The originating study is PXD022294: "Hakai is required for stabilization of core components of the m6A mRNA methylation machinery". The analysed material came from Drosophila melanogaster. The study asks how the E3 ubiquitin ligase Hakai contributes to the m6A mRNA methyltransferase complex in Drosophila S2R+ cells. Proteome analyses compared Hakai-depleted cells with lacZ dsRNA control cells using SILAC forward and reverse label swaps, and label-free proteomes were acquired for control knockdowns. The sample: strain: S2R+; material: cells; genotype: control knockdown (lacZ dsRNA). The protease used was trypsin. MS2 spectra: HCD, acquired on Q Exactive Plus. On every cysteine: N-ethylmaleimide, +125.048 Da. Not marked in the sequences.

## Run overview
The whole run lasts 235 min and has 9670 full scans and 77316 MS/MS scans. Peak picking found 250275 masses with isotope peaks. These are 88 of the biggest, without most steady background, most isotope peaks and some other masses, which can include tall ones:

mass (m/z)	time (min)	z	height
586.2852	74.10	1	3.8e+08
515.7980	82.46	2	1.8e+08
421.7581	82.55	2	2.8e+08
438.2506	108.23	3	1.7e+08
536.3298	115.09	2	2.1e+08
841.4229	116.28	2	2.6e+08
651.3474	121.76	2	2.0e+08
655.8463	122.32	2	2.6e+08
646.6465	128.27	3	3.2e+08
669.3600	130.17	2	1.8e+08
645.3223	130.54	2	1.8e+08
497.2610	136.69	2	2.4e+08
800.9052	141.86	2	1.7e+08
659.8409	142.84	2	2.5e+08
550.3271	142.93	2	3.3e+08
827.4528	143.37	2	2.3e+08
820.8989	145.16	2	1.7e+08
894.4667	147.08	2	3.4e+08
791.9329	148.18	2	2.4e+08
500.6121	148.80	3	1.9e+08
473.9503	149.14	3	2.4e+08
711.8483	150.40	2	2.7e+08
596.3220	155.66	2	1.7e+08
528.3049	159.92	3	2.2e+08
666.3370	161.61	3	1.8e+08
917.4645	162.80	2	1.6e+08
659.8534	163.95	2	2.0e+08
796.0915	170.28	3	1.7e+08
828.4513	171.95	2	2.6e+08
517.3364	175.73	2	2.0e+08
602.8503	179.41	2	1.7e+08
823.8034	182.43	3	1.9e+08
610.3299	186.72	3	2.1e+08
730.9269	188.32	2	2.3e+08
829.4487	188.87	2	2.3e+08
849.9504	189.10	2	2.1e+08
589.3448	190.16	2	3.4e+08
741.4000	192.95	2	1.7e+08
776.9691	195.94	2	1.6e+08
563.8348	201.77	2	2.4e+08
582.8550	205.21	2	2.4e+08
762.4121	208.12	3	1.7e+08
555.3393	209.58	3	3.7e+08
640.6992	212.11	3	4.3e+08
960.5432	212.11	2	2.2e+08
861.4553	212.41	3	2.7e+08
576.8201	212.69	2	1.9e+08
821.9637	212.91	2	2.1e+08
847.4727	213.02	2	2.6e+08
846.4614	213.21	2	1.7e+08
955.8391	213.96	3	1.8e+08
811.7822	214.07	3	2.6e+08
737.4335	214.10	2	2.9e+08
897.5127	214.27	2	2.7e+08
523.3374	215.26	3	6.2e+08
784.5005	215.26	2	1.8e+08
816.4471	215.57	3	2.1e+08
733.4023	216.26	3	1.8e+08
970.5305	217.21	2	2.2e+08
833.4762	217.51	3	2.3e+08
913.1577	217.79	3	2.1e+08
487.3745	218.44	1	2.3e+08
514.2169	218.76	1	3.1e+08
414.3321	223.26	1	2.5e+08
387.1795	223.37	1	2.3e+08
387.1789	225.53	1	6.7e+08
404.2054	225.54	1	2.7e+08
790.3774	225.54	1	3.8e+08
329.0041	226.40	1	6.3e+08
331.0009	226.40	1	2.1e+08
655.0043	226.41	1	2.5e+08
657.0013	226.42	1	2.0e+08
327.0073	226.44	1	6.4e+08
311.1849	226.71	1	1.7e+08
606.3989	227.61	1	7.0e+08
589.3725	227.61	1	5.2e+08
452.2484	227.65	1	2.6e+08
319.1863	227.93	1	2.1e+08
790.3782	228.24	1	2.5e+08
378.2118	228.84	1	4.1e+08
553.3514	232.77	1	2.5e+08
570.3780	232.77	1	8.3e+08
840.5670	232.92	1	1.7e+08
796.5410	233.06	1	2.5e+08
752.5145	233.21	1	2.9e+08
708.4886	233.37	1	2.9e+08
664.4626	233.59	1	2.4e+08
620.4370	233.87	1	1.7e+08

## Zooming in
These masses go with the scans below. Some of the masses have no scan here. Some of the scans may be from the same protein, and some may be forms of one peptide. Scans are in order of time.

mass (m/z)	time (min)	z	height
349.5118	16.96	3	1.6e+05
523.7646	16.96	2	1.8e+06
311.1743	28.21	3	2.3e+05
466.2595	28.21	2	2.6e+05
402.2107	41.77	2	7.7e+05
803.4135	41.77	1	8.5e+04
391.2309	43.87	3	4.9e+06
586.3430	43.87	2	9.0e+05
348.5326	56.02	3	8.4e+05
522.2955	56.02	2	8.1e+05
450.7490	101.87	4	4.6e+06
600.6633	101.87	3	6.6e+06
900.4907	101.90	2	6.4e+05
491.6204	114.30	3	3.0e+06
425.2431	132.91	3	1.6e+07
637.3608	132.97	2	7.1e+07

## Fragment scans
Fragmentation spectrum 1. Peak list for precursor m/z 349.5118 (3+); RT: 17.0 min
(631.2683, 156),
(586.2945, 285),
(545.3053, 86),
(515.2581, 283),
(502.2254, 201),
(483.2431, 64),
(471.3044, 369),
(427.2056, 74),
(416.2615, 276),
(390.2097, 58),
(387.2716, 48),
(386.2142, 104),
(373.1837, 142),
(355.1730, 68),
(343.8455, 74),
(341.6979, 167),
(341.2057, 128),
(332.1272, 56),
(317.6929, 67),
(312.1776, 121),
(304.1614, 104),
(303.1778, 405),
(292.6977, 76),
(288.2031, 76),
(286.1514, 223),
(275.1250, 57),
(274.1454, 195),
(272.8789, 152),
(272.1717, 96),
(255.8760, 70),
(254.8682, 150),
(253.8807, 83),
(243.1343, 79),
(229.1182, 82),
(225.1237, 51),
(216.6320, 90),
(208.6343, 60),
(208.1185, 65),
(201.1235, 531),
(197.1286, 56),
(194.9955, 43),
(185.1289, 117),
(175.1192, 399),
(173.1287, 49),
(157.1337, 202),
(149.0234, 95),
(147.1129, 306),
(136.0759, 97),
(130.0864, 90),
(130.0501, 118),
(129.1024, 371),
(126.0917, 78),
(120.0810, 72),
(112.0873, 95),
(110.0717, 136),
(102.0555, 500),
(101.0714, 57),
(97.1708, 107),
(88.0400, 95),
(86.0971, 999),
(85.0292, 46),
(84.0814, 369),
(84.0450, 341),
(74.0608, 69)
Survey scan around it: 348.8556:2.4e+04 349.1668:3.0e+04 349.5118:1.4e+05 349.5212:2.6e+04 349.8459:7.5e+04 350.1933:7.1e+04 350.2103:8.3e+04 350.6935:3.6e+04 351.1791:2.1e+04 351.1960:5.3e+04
Match: RESEELQR
Conf.: very high, 99%
Lower-ranked matches: -
Protein: Eukaryotic translation initiation factor 3 subunit A (eIF3a, Q9VN25)
Assigned peaks: imm(E-H2O) at 84.0450; imm(L/I) at 86.0971; imm(Q) at 101.0714; imm(E) at 102.0555; imm(R-NH3) at 112.0873; y(1) at 175.1192; y(3)^2+ at 208.6343; b(2) at 286.1514; y(2) at 303.1778; b(3)-H2O at 355.1730; b(3) at 373.1837; y(3) at 416.2615; b(4) at 502.2254; y(4) at 545.3053; b(5) at 631.2683

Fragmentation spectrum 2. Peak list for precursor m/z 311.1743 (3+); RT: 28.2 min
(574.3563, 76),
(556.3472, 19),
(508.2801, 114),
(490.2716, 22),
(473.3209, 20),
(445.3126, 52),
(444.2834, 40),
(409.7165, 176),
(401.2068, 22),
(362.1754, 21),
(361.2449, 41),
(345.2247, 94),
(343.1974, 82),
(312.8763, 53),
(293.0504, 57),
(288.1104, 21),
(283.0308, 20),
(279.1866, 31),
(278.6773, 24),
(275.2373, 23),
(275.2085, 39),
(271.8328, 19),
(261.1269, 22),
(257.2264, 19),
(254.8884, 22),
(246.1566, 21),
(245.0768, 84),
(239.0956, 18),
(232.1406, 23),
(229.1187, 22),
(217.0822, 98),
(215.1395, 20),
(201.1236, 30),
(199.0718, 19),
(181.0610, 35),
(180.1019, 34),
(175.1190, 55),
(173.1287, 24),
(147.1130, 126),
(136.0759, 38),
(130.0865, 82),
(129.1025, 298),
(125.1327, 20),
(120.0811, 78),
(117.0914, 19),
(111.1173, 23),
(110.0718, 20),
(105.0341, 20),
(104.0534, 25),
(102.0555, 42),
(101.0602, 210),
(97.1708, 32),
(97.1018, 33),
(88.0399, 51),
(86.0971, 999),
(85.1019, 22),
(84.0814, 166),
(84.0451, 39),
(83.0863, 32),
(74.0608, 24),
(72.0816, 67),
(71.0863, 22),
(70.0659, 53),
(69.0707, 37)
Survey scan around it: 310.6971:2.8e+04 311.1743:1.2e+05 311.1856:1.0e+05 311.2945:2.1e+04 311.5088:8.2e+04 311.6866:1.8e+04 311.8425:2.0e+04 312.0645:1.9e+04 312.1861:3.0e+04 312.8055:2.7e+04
Match: LDEEGIKK
Conf.: very high, 99%
Lower-ranked matches: -
Protein: Eukaryotic translation initiation factor 3 subunit A (eIF3a, Q9VN25)
Assigned peaks: y(1)^2+ at 74.0608; imm(E-H2O) at 84.0451; imm(K-NH3) at 84.0814; imm(L/I) at 86.0971; imm(D) at 88.0399; imm(E) at 102.0555; y(1)-H2O at 129.1025; y(1)-NH3 at 130.0865; y(1) at 147.1130; a(2) at 201.1236; internal DE-CO at 217.0822; b(2) at 229.1187; internal DE at 245.0768; y(2) at 275.2085; y(5)-H2O^2+ at 278.6773; y(6)-H2O^2+ at 343.1974; y(7)-NH3^2+ at 401.2068; y(7)^2+ at 409.7165; y(4) at 445.3126; y(5)-H2O at 556.3472; y(5) at 574.3563

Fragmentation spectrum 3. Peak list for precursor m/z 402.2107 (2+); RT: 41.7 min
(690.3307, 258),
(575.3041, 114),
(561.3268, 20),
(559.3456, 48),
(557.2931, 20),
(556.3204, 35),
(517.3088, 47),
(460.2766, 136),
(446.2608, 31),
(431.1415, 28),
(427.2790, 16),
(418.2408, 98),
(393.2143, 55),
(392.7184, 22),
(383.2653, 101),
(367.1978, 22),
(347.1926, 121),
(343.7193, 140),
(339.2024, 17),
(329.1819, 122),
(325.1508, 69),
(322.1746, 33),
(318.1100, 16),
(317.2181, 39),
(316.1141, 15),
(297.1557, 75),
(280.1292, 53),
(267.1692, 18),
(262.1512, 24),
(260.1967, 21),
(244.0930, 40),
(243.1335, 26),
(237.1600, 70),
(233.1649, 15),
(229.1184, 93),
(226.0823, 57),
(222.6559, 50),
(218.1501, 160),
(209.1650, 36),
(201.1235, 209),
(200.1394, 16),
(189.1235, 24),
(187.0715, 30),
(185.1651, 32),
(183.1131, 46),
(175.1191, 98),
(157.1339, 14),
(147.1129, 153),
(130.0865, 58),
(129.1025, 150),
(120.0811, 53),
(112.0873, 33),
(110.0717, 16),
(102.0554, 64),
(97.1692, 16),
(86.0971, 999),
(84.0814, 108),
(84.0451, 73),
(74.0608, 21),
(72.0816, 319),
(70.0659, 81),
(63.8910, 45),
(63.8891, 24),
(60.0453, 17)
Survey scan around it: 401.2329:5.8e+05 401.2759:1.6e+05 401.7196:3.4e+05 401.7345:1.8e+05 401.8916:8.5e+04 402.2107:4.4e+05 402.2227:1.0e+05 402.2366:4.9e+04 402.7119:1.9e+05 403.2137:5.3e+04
Compared with scan 2, the neutral mass is about 128.09 Da lighter. The peaks in common include scan 2's b(2) and y(1). Shifted by that mass: that scan's y(4) to 317.2181 (y(3) here), y(5) to 446.2608 (y(4) here).
Match: LDEEGIK
Conf.: very high, 99%
Lower-ranked matches: -
Protein: Eukaryotic translation initiation factor 3 subunit A (eIF3a, Q9VN25)
Assigned peaks: imm(E-H2O) at 84.0451; imm(K-NH3) at 84.0814; imm(L/I) at 86.0971; imm(E) at 102.0554; y(1)-H2O at 129.1025; y(1)-NH3 at 130.0865; y(1) at 147.1129; a(2) at 201.1235; b(2) at 229.1184; y(2) at 260.1967; internal EEG at 316.1141; y(3) at 317.2181; internal DEEG at 431.1415; y(4) at 446.2608; y(5)-H2O at 557.2931; y(5) at 575.3041; y(6) at 690.3307

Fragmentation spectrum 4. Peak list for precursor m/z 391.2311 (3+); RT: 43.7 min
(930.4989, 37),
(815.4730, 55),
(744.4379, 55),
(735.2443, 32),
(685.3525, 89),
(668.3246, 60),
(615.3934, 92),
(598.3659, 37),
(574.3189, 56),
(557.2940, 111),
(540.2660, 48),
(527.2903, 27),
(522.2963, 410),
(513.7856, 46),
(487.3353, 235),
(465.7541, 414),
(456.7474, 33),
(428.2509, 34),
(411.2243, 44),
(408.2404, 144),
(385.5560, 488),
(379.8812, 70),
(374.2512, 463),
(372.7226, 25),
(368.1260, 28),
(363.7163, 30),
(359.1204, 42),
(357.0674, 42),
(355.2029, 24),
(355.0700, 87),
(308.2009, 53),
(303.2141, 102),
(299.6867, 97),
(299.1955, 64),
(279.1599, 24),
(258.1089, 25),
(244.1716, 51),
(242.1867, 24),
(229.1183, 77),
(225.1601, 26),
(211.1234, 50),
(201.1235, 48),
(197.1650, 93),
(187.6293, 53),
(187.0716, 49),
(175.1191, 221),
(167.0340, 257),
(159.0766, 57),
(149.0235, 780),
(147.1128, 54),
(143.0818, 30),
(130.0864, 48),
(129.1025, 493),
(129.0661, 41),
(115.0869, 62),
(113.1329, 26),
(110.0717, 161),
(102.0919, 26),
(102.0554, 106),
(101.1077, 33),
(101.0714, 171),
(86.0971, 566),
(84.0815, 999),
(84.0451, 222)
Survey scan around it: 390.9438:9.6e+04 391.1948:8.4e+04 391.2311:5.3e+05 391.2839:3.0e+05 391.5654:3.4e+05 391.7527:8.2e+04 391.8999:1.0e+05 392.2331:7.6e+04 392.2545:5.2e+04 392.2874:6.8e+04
Match: KLDAEQIAKR
Conf.: very high, 99%
Lower-ranked matches: -
Protein: Eukaryotic translation initiation factor 3 subunit A (eIF3a, Q9VN25)
Assigned peaks: imm(E-H2O) at 84.0451; imm(K-NH3) at 84.0815; imm(L/I) at 86.0971; imm(Q) at 101.0714; a(1) at 101.1077; imm(E) at 102.0554; internal DA-CO at 159.0766; y(1) at 175.1191; internal DA at 187.0716; y(3)^2+ at 187.6293; internal LD-CO at 201.1235; b(2)-NH3 at 225.1601; internal LD at 229.1183; b(2) at 242.1867; y(4)^2+ at 244.1716; internal EQ at 258.1089; y(5)-NH3^2+ at 299.6867; y(2) at 303.2141; y(5)^2+ at 308.2009; y(6)-H2O^2+ at 363.7163; y(6)^2+ at 372.7226; y(3) at 374.2512; parent-NH3^3+ at 385.5560; y(7)^2+ at 408.2404; b(4)-NH3 at 411.2243; b(4) at 428.2509; y(8)-H2O^2+ at 456.7474; y(8)^2+ at 465.7541; y(4) at 487.3353; y(9)-NH3^2+ at 513.7856; y(9)^2+ at 522.2963; b(5)-NH3 at 540.2660; b(5) at 557.2940; y(5)-NH3 at 598.3659; y(5) at 615.3934; b(6)-NH3 at 668.3246; b(6) at 685.3525; y(6) at 744.4379; y(7) at 815.4730; y(8) at 930.4989

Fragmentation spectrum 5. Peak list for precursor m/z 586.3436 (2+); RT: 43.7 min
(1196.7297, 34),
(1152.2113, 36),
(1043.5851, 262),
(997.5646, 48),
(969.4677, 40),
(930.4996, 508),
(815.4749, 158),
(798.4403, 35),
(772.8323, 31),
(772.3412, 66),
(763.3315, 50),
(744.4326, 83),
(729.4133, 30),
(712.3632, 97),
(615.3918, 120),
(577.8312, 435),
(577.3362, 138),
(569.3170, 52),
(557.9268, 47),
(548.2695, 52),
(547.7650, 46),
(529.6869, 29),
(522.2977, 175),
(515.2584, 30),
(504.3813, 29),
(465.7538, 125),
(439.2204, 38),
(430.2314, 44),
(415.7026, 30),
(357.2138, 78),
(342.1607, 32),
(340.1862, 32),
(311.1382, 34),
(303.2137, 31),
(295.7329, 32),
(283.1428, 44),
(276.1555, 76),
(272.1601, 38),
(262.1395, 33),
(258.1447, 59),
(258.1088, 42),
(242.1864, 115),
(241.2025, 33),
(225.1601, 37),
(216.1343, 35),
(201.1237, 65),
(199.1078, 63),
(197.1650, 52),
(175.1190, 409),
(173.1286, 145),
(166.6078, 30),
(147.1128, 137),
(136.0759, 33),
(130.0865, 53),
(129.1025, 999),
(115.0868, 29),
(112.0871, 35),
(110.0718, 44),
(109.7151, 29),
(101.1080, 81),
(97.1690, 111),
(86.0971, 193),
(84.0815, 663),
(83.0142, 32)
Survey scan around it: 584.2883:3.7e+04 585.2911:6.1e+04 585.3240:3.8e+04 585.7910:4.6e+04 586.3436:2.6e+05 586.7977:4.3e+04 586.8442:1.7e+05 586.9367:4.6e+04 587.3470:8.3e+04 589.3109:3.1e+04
The same neutral mass as scan 4, in a different charge state and at about the same time. Shared peaks include scan 4's y(1), y(2), y(5), y(6), y(7), y(8), y(8)^2+ and y(9)^2+.
Match: KLDAEQIAKR
Conf.: very high, 99%
Lower-ranked matches: -
Protein: Eukaryotic translation initiation factor 3 subunit A (eIF3a, Q9VN25)
Assigned peaks: imm(K-NH3) at 84.0815; imm(L/I) at 86.0971; a(1) at 101.1080; imm(R-NH3) at 112.0871; y(1) at 175.1190; b(2)-NH3 at 225.1601; b(2) at 242.1864; internal EQ at 258.1088; y(2) at 303.2137; b(3)-NH3 at 340.1862; b(3) at 357.2138; y(8)^2+ at 465.7538; y(9)^2+ at 522.2977; parent-H2O^2+ at 577.3362; parent-NH3^2+ at 577.8312; y(5) at 615.3918; y(6) at 744.4326; b(7) at 798.4403; y(7) at 815.4749; y(8) at 930.4996; b(9) at 997.5646; y(9) at 1043.5851

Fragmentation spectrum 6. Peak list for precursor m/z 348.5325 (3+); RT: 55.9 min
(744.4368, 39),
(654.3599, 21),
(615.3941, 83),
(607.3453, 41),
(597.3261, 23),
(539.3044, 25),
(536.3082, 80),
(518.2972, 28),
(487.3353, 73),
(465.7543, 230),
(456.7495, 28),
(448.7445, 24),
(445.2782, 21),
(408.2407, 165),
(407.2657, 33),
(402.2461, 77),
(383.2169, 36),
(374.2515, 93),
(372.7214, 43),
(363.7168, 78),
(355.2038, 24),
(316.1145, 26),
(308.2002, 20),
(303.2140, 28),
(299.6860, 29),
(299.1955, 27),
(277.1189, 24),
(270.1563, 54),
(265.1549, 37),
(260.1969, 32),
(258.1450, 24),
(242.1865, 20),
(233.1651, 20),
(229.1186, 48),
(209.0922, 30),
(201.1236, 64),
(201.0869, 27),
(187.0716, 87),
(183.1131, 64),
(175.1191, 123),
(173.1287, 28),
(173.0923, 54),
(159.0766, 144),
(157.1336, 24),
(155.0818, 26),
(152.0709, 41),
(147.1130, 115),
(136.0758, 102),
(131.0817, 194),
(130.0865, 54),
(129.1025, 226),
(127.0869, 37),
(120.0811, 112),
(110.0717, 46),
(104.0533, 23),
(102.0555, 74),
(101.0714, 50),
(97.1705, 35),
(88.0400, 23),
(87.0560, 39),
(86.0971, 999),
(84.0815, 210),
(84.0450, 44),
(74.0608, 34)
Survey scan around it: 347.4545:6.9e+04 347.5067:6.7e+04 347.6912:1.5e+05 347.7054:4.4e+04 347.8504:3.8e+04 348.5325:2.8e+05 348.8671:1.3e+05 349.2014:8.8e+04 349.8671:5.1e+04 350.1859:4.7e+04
Compared with scan 4, this peptide measures about 128.10 Da lighter. The peaks in common include scan 4's y(3), y(4), y(5), y(5)^2+, y(6), y(6)^2+, y(7)^2+ and y(8)^2+.
Match: LDAEQIAKR
Conf.: very high, 99%
Lower-ranked matches: -
Protein: Eukaryotic translation initiation factor 3 subunit A (eIF3a, Q9VN25)
Assigned peaks: imm(E-H2O) at 84.0450; imm(K-NH3) at 84.0815; imm(L/I) at 86.0971; imm(D) at 88.0400; imm(Q) at 101.0714; imm(E) at 102.0555; internal DA-CO at 159.0766; internal AE-CO at 173.0923; y(1) at 175.1191; internal DA at 187.0716; internal AE at 201.0869; a(2) at 201.1236; b(2) at 229.1186; y(5)-NH3^2+ at 299.6860; y(2) at 303.2140; y(5)^2+ at 308.2002; internal DAE at 316.1145; y(6)-H2O^2+ at 363.7168; y(6)^2+ at 372.7214; y(3) at 374.2515; y(7)^2+ at 408.2407; y(8)-H2O^2+ at 456.7495; y(8)^2+ at 465.7543; y(4) at 487.3353; y(5) at 615.3941; y(6) at 744.4368

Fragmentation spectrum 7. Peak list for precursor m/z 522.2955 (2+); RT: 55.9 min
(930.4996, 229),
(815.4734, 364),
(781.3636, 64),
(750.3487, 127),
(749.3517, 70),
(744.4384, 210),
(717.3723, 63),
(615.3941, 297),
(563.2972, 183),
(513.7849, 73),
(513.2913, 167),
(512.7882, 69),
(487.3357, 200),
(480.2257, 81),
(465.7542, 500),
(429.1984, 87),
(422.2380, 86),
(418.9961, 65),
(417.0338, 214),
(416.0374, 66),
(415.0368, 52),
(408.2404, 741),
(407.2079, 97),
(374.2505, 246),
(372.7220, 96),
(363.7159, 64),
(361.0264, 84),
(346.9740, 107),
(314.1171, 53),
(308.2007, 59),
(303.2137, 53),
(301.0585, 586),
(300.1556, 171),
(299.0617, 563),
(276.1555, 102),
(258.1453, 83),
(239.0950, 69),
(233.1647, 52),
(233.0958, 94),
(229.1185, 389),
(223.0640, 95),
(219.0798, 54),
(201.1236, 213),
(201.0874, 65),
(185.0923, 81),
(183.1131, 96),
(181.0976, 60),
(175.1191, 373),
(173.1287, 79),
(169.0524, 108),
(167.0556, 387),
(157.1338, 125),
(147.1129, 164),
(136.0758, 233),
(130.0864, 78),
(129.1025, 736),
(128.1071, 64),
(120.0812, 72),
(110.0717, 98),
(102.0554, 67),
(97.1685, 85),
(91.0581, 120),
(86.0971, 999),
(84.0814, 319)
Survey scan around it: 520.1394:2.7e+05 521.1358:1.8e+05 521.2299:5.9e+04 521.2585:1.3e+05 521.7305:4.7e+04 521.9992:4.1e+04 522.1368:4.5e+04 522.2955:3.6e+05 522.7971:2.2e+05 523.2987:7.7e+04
The same neutral mass as scan 6, in a different charge state and at about the same time. The peaks in common include that scan's y(3), y(4), y(5), y(5)^2+, y(6), y(6)^2+, y(7)^2+ and y(8)^2+.
Match: LDAEQIAKR
Conf.: very high, 99%
Lower-ranked matches: -
Protein: Eukaryotic translation initiation factor 3 subunit A (eIF3a, Q9VN25)
Assigned peaks: imm(K-NH3) at 84.0814; imm(L/I) at 86.0971; imm(E) at 102.0554; y(1) at 175.1191; internal AE at 201.0874; a(2) at 201.1236; b(2) at 229.1185; b(3) at 300.1556; y(2) at 303.2137; y(5)^2+ at 308.2007; y(6)-H2O^2+ at 363.7159; y(6)^2+ at 372.7220; y(3) at 374.2505; y(7)^2+ at 408.2404; b(4) at 429.1984; y(8)^2+ at 465.7542; y(4) at 487.3357; parent-H2O^2+ at 513.2913; parent-NH3^2+ at 513.7849; y(5) at 615.3941; y(6) at 744.4384; y(7) at 815.4734; y(8) at 930.4996

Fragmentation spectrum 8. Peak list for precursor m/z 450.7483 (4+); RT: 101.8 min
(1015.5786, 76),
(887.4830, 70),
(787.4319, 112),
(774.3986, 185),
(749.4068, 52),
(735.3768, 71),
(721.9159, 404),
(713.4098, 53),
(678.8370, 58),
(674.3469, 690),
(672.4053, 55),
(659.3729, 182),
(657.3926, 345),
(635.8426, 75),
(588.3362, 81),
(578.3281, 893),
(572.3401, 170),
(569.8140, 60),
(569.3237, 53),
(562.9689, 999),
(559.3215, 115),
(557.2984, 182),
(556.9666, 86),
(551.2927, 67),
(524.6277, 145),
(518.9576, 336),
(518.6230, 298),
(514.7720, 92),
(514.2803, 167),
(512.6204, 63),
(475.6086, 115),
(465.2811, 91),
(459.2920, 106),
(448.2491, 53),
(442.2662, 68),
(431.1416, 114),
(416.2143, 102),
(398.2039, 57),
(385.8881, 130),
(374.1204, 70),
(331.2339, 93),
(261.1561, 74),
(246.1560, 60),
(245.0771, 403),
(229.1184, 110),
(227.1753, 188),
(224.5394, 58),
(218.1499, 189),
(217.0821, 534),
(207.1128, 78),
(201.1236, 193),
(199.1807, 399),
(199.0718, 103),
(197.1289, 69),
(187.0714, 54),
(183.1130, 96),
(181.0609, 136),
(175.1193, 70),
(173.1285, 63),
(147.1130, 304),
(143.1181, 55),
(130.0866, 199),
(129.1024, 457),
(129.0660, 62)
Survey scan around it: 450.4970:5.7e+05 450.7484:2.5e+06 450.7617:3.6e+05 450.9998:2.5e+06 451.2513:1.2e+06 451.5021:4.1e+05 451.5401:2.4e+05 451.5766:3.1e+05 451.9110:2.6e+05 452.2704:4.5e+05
Match: LDEEGIKKLDAEQIAK
Conf.: very high, 99%
Lower-ranked matches: -
Protein: Eukaryotic translation initiation factor 3 subunit A (eIF3a, Q9VN25)
Assigned peaks: y(1)-H2O at 129.1024; y(1)-NH3 at 130.0866; y(1) at 147.1130; a(2) at 201.1236; y(2) at 218.1499; b(2) at 229.1184; y(3) at 331.2339; internal DEE at 374.1204; internal DEEG at 431.1416; y(4)-NH3 at 442.2662; b(8)-H2O^2+ at 448.2491; y(4) at 459.2920; y(14)^3+ at 524.6277; y(15)^3+ at 562.9689; y(10)^2+ at 572.3401; y(5) at 588.3362; y(12)^2+ at 657.3926; y(6) at 659.3729; y(13)^2+ at 721.9159; b(13)^2+ at 735.3768; y(7) at 774.3986; y(8) at 887.4830; y(9) at 1015.5786

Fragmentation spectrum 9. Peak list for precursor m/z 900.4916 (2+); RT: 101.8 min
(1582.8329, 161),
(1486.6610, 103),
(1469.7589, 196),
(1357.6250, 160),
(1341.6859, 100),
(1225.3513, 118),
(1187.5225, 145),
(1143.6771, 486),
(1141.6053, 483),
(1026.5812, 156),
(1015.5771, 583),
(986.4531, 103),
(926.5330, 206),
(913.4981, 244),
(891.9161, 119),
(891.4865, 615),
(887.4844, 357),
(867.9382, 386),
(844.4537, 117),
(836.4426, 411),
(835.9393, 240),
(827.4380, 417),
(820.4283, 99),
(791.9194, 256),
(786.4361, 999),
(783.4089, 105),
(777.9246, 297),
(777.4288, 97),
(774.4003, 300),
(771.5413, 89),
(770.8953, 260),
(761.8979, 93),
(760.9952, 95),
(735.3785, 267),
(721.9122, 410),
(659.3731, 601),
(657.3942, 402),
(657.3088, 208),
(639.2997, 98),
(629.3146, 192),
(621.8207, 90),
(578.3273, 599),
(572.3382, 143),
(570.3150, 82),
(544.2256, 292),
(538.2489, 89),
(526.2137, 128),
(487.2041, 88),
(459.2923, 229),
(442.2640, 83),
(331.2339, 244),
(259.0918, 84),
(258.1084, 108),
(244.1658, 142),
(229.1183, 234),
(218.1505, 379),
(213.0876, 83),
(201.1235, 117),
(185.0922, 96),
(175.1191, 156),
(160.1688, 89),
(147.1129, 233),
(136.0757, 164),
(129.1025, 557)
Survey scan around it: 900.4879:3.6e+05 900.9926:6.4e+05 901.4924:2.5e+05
The same neutral mass as scan 8, in a different charge state and at about the same time. The peaks in common include that scan's y(4), y(6), y(7), y(8), y(9), y(10)^2+, y(12)^2+ and y(13)^2+.
Match: LDEEGIKKLDAEQIAK
Conf.: very high, 99%
Lower-ranked matches: -
Protein: Eukaryotic translation initiation factor 3 subunit A (eIF3a, Q9VN25)
Assigned peaks: y(1)-H2O at 129.1025; y(1) at 147.1129; a(2) at 201.1235; y(2) at 218.1505; b(2) at 229.1183; internal EQ at 258.1084; internal EE at 259.0918; y(3) at 331.2339; y(4)-NH3 at 442.2640; y(4) at 459.2923; b(4) at 487.2041; b(5)-H2O at 526.2137; b(5) at 544.2256; y(10)^2+ at 572.3382; a(6) at 629.3146; b(6)-H2O at 639.2997; b(6) at 657.3088; y(12)^2+ at 657.3942; y(6) at 659.3731; y(13)^2+ at 721.9122; b(13)^2+ at 735.3785; y(7) at 774.4003; y(14)-H2O^2+ at 777.4288; y(14)-NH3^2+ at 777.9246; b(14)-NH3^2+ at 783.4089; y(14)^2+ at 786.4361; b(14)^2+ at 791.9194; b(15)^2+ at 827.4380; y(8) at 887.4844; parent-H2O^2+ at 891.4865; b(8) at 913.4981; y(9) at 1015.5771; b(9) at 1026.5812; b(10) at 1141.6053; y(10) at 1143.6771; b(12) at 1341.6859; b(13) at 1469.7589; b(14) at 1582.8329

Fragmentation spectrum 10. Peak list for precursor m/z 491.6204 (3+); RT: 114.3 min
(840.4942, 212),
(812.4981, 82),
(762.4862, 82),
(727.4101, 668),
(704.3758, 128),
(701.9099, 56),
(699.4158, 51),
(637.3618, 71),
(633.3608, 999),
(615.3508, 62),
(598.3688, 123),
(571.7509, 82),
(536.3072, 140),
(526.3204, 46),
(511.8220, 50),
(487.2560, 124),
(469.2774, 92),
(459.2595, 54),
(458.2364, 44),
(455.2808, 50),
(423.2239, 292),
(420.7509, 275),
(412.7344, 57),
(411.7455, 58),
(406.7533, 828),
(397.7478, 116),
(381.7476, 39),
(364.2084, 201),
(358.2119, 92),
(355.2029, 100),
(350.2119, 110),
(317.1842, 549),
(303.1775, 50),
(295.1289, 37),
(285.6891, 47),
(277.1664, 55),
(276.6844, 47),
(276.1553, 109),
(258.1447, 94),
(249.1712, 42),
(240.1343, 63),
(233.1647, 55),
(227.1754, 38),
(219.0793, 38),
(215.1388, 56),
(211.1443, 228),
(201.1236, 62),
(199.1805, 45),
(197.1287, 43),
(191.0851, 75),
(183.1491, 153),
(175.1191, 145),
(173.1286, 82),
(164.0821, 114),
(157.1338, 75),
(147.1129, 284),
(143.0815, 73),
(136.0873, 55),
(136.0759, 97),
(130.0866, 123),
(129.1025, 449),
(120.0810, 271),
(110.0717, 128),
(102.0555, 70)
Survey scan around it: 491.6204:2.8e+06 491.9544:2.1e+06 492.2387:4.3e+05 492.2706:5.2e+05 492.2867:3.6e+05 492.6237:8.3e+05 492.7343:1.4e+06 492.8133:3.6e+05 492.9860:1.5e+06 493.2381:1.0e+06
Match: AKRLEEIPLFEK
Conf.: very high, 99%
Lower-ranked matches: -
Protein: Eukaryotic translation initiation factor 3 subunit A (eIF3a, Q9VN25)
Assigned peaks: imm(E) at 102.0555; imm(F) at 120.0810; y(1)-H2O at 129.1025; y(1)-NH3 at 130.0866; y(1) at 147.1129; internal IP-CO at 183.1491; internal IP at 211.1443; y(2)-H2O at 258.1447; y(2) at 276.1553; y(5)^2+ at 317.1842; b(6)-H2O^2+ at 355.2029; internal PLF at 358.2119; b(6)^2+ at 364.2084; b(7)-H2O^2+ at 411.7455; b(7)^2+ at 420.7509; y(3) at 423.2239; b(8)^2+ at 469.2774; internal PLFE at 487.2560; y(4) at 536.3072; b(5) at 598.3688; y(5)-H2O at 615.3508; y(5) at 633.3608; y(10)^2+ at 637.3618; a(6) at 699.4158; b(6) at 727.4101; a(7) at 812.4981; b(7) at 840.4942

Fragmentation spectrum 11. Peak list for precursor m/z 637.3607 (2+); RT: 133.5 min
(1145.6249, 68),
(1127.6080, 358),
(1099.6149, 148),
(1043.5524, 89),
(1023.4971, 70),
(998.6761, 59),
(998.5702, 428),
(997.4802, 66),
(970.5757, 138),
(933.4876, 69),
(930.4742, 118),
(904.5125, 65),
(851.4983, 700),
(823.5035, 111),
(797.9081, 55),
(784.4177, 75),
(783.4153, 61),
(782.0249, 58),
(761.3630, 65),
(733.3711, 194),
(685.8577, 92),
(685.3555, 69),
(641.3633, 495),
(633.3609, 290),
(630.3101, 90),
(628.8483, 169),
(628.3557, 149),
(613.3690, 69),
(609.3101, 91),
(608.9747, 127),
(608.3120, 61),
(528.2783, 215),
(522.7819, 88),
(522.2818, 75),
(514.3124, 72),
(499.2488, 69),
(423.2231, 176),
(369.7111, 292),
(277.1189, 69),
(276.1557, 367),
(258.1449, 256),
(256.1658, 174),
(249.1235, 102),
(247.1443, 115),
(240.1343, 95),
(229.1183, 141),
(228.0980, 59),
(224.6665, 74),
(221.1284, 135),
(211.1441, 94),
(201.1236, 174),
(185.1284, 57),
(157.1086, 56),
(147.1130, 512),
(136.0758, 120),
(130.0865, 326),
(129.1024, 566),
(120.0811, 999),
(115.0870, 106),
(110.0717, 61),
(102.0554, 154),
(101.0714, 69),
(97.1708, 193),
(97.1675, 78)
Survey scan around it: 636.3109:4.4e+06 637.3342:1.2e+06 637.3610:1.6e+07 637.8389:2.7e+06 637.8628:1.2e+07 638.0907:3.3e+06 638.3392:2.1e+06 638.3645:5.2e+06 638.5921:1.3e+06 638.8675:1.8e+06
Against scan 10, this peptide measures about 199.13 Da lighter. Recurring here: scan 10's y(1), y(2), y(3) and y(5). Moved by the same mass, divided by the ion's charge: that scan's b(6) to 528.2783 (b(4) here), b(7) to 641.3633 (b(5) here), b(8)^2+ to 369.7111 (b(6)^2+ here).
Match: RLEEIPLFEK
Conf.: very high, 99%
Lower-ranked matches: -
Protein: Eukaryotic translation initiation factor 3 subunit A (eIF3a, Q9VN25)
Assigned peaks: imm(E) at 102.0554; imm(F) at 120.0811; y(1)-H2O at 129.1024; y(1)-NH3 at 130.0865; y(1) at 147.1130; internal IP at 211.1441; internal FE-CO at 249.1235; y(2)-H2O at 258.1449; y(2) at 276.1557; internal FE at 277.1189; b(6)^2+ at 369.7111; y(3) at 423.2231; b(4) at 528.2783; a(5) at 613.3690; parent-H2O^2+ at 628.3557; parent-NH3^2+ at 628.8483; y(5) at 633.3609; b(5) at 641.3633; a(7) at 823.5035; b(7) at 851.4983; a(8) at 970.5757; b(8) at 998.5702; a(9) at 1099.6149; b(9) at 1127.6080

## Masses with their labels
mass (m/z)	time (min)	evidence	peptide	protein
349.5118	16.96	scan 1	RESEELQR	eIF3a
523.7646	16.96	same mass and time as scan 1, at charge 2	RESEELQR	eIF3a
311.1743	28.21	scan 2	LDEEGIKK	eIF3a
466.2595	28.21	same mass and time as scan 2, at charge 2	LDEEGIKK	eIF3a
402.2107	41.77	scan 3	LDEEGIK	eIF3a
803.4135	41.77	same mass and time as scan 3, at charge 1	LDEEGIK	eIF3a
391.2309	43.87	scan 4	KLDAEQIAKR	eIF3a
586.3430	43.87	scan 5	KLDAEQIAKR	eIF3a
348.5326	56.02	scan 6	LDAEQIAKR	eIF3a
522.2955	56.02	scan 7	LDAEQIAKR	eIF3a
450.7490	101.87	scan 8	LDEEGIKKLDAEQIAK	eIF3a
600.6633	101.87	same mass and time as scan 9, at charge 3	LDEEGIKKLDAEQIAK	eIF3a
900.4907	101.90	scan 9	LDEEGIKKLDAEQIAK	eIF3a
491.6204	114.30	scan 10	AKRLEEIPLFEK	eIF3a
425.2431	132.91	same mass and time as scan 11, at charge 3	RLEEIPLFEK	eIF3a
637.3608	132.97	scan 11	RLEEIPLFEK	eIF3a

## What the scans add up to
- Scans 1, 2, 3, 4, 5, 6, 7, 8, 9, 10 and 11: 8 peptides of Eukaryotic translation initiation factor 3 subunit A (eIF3a, Q9VN25). These scans cover residues 659-682 and 704-715 of its 1140 residues.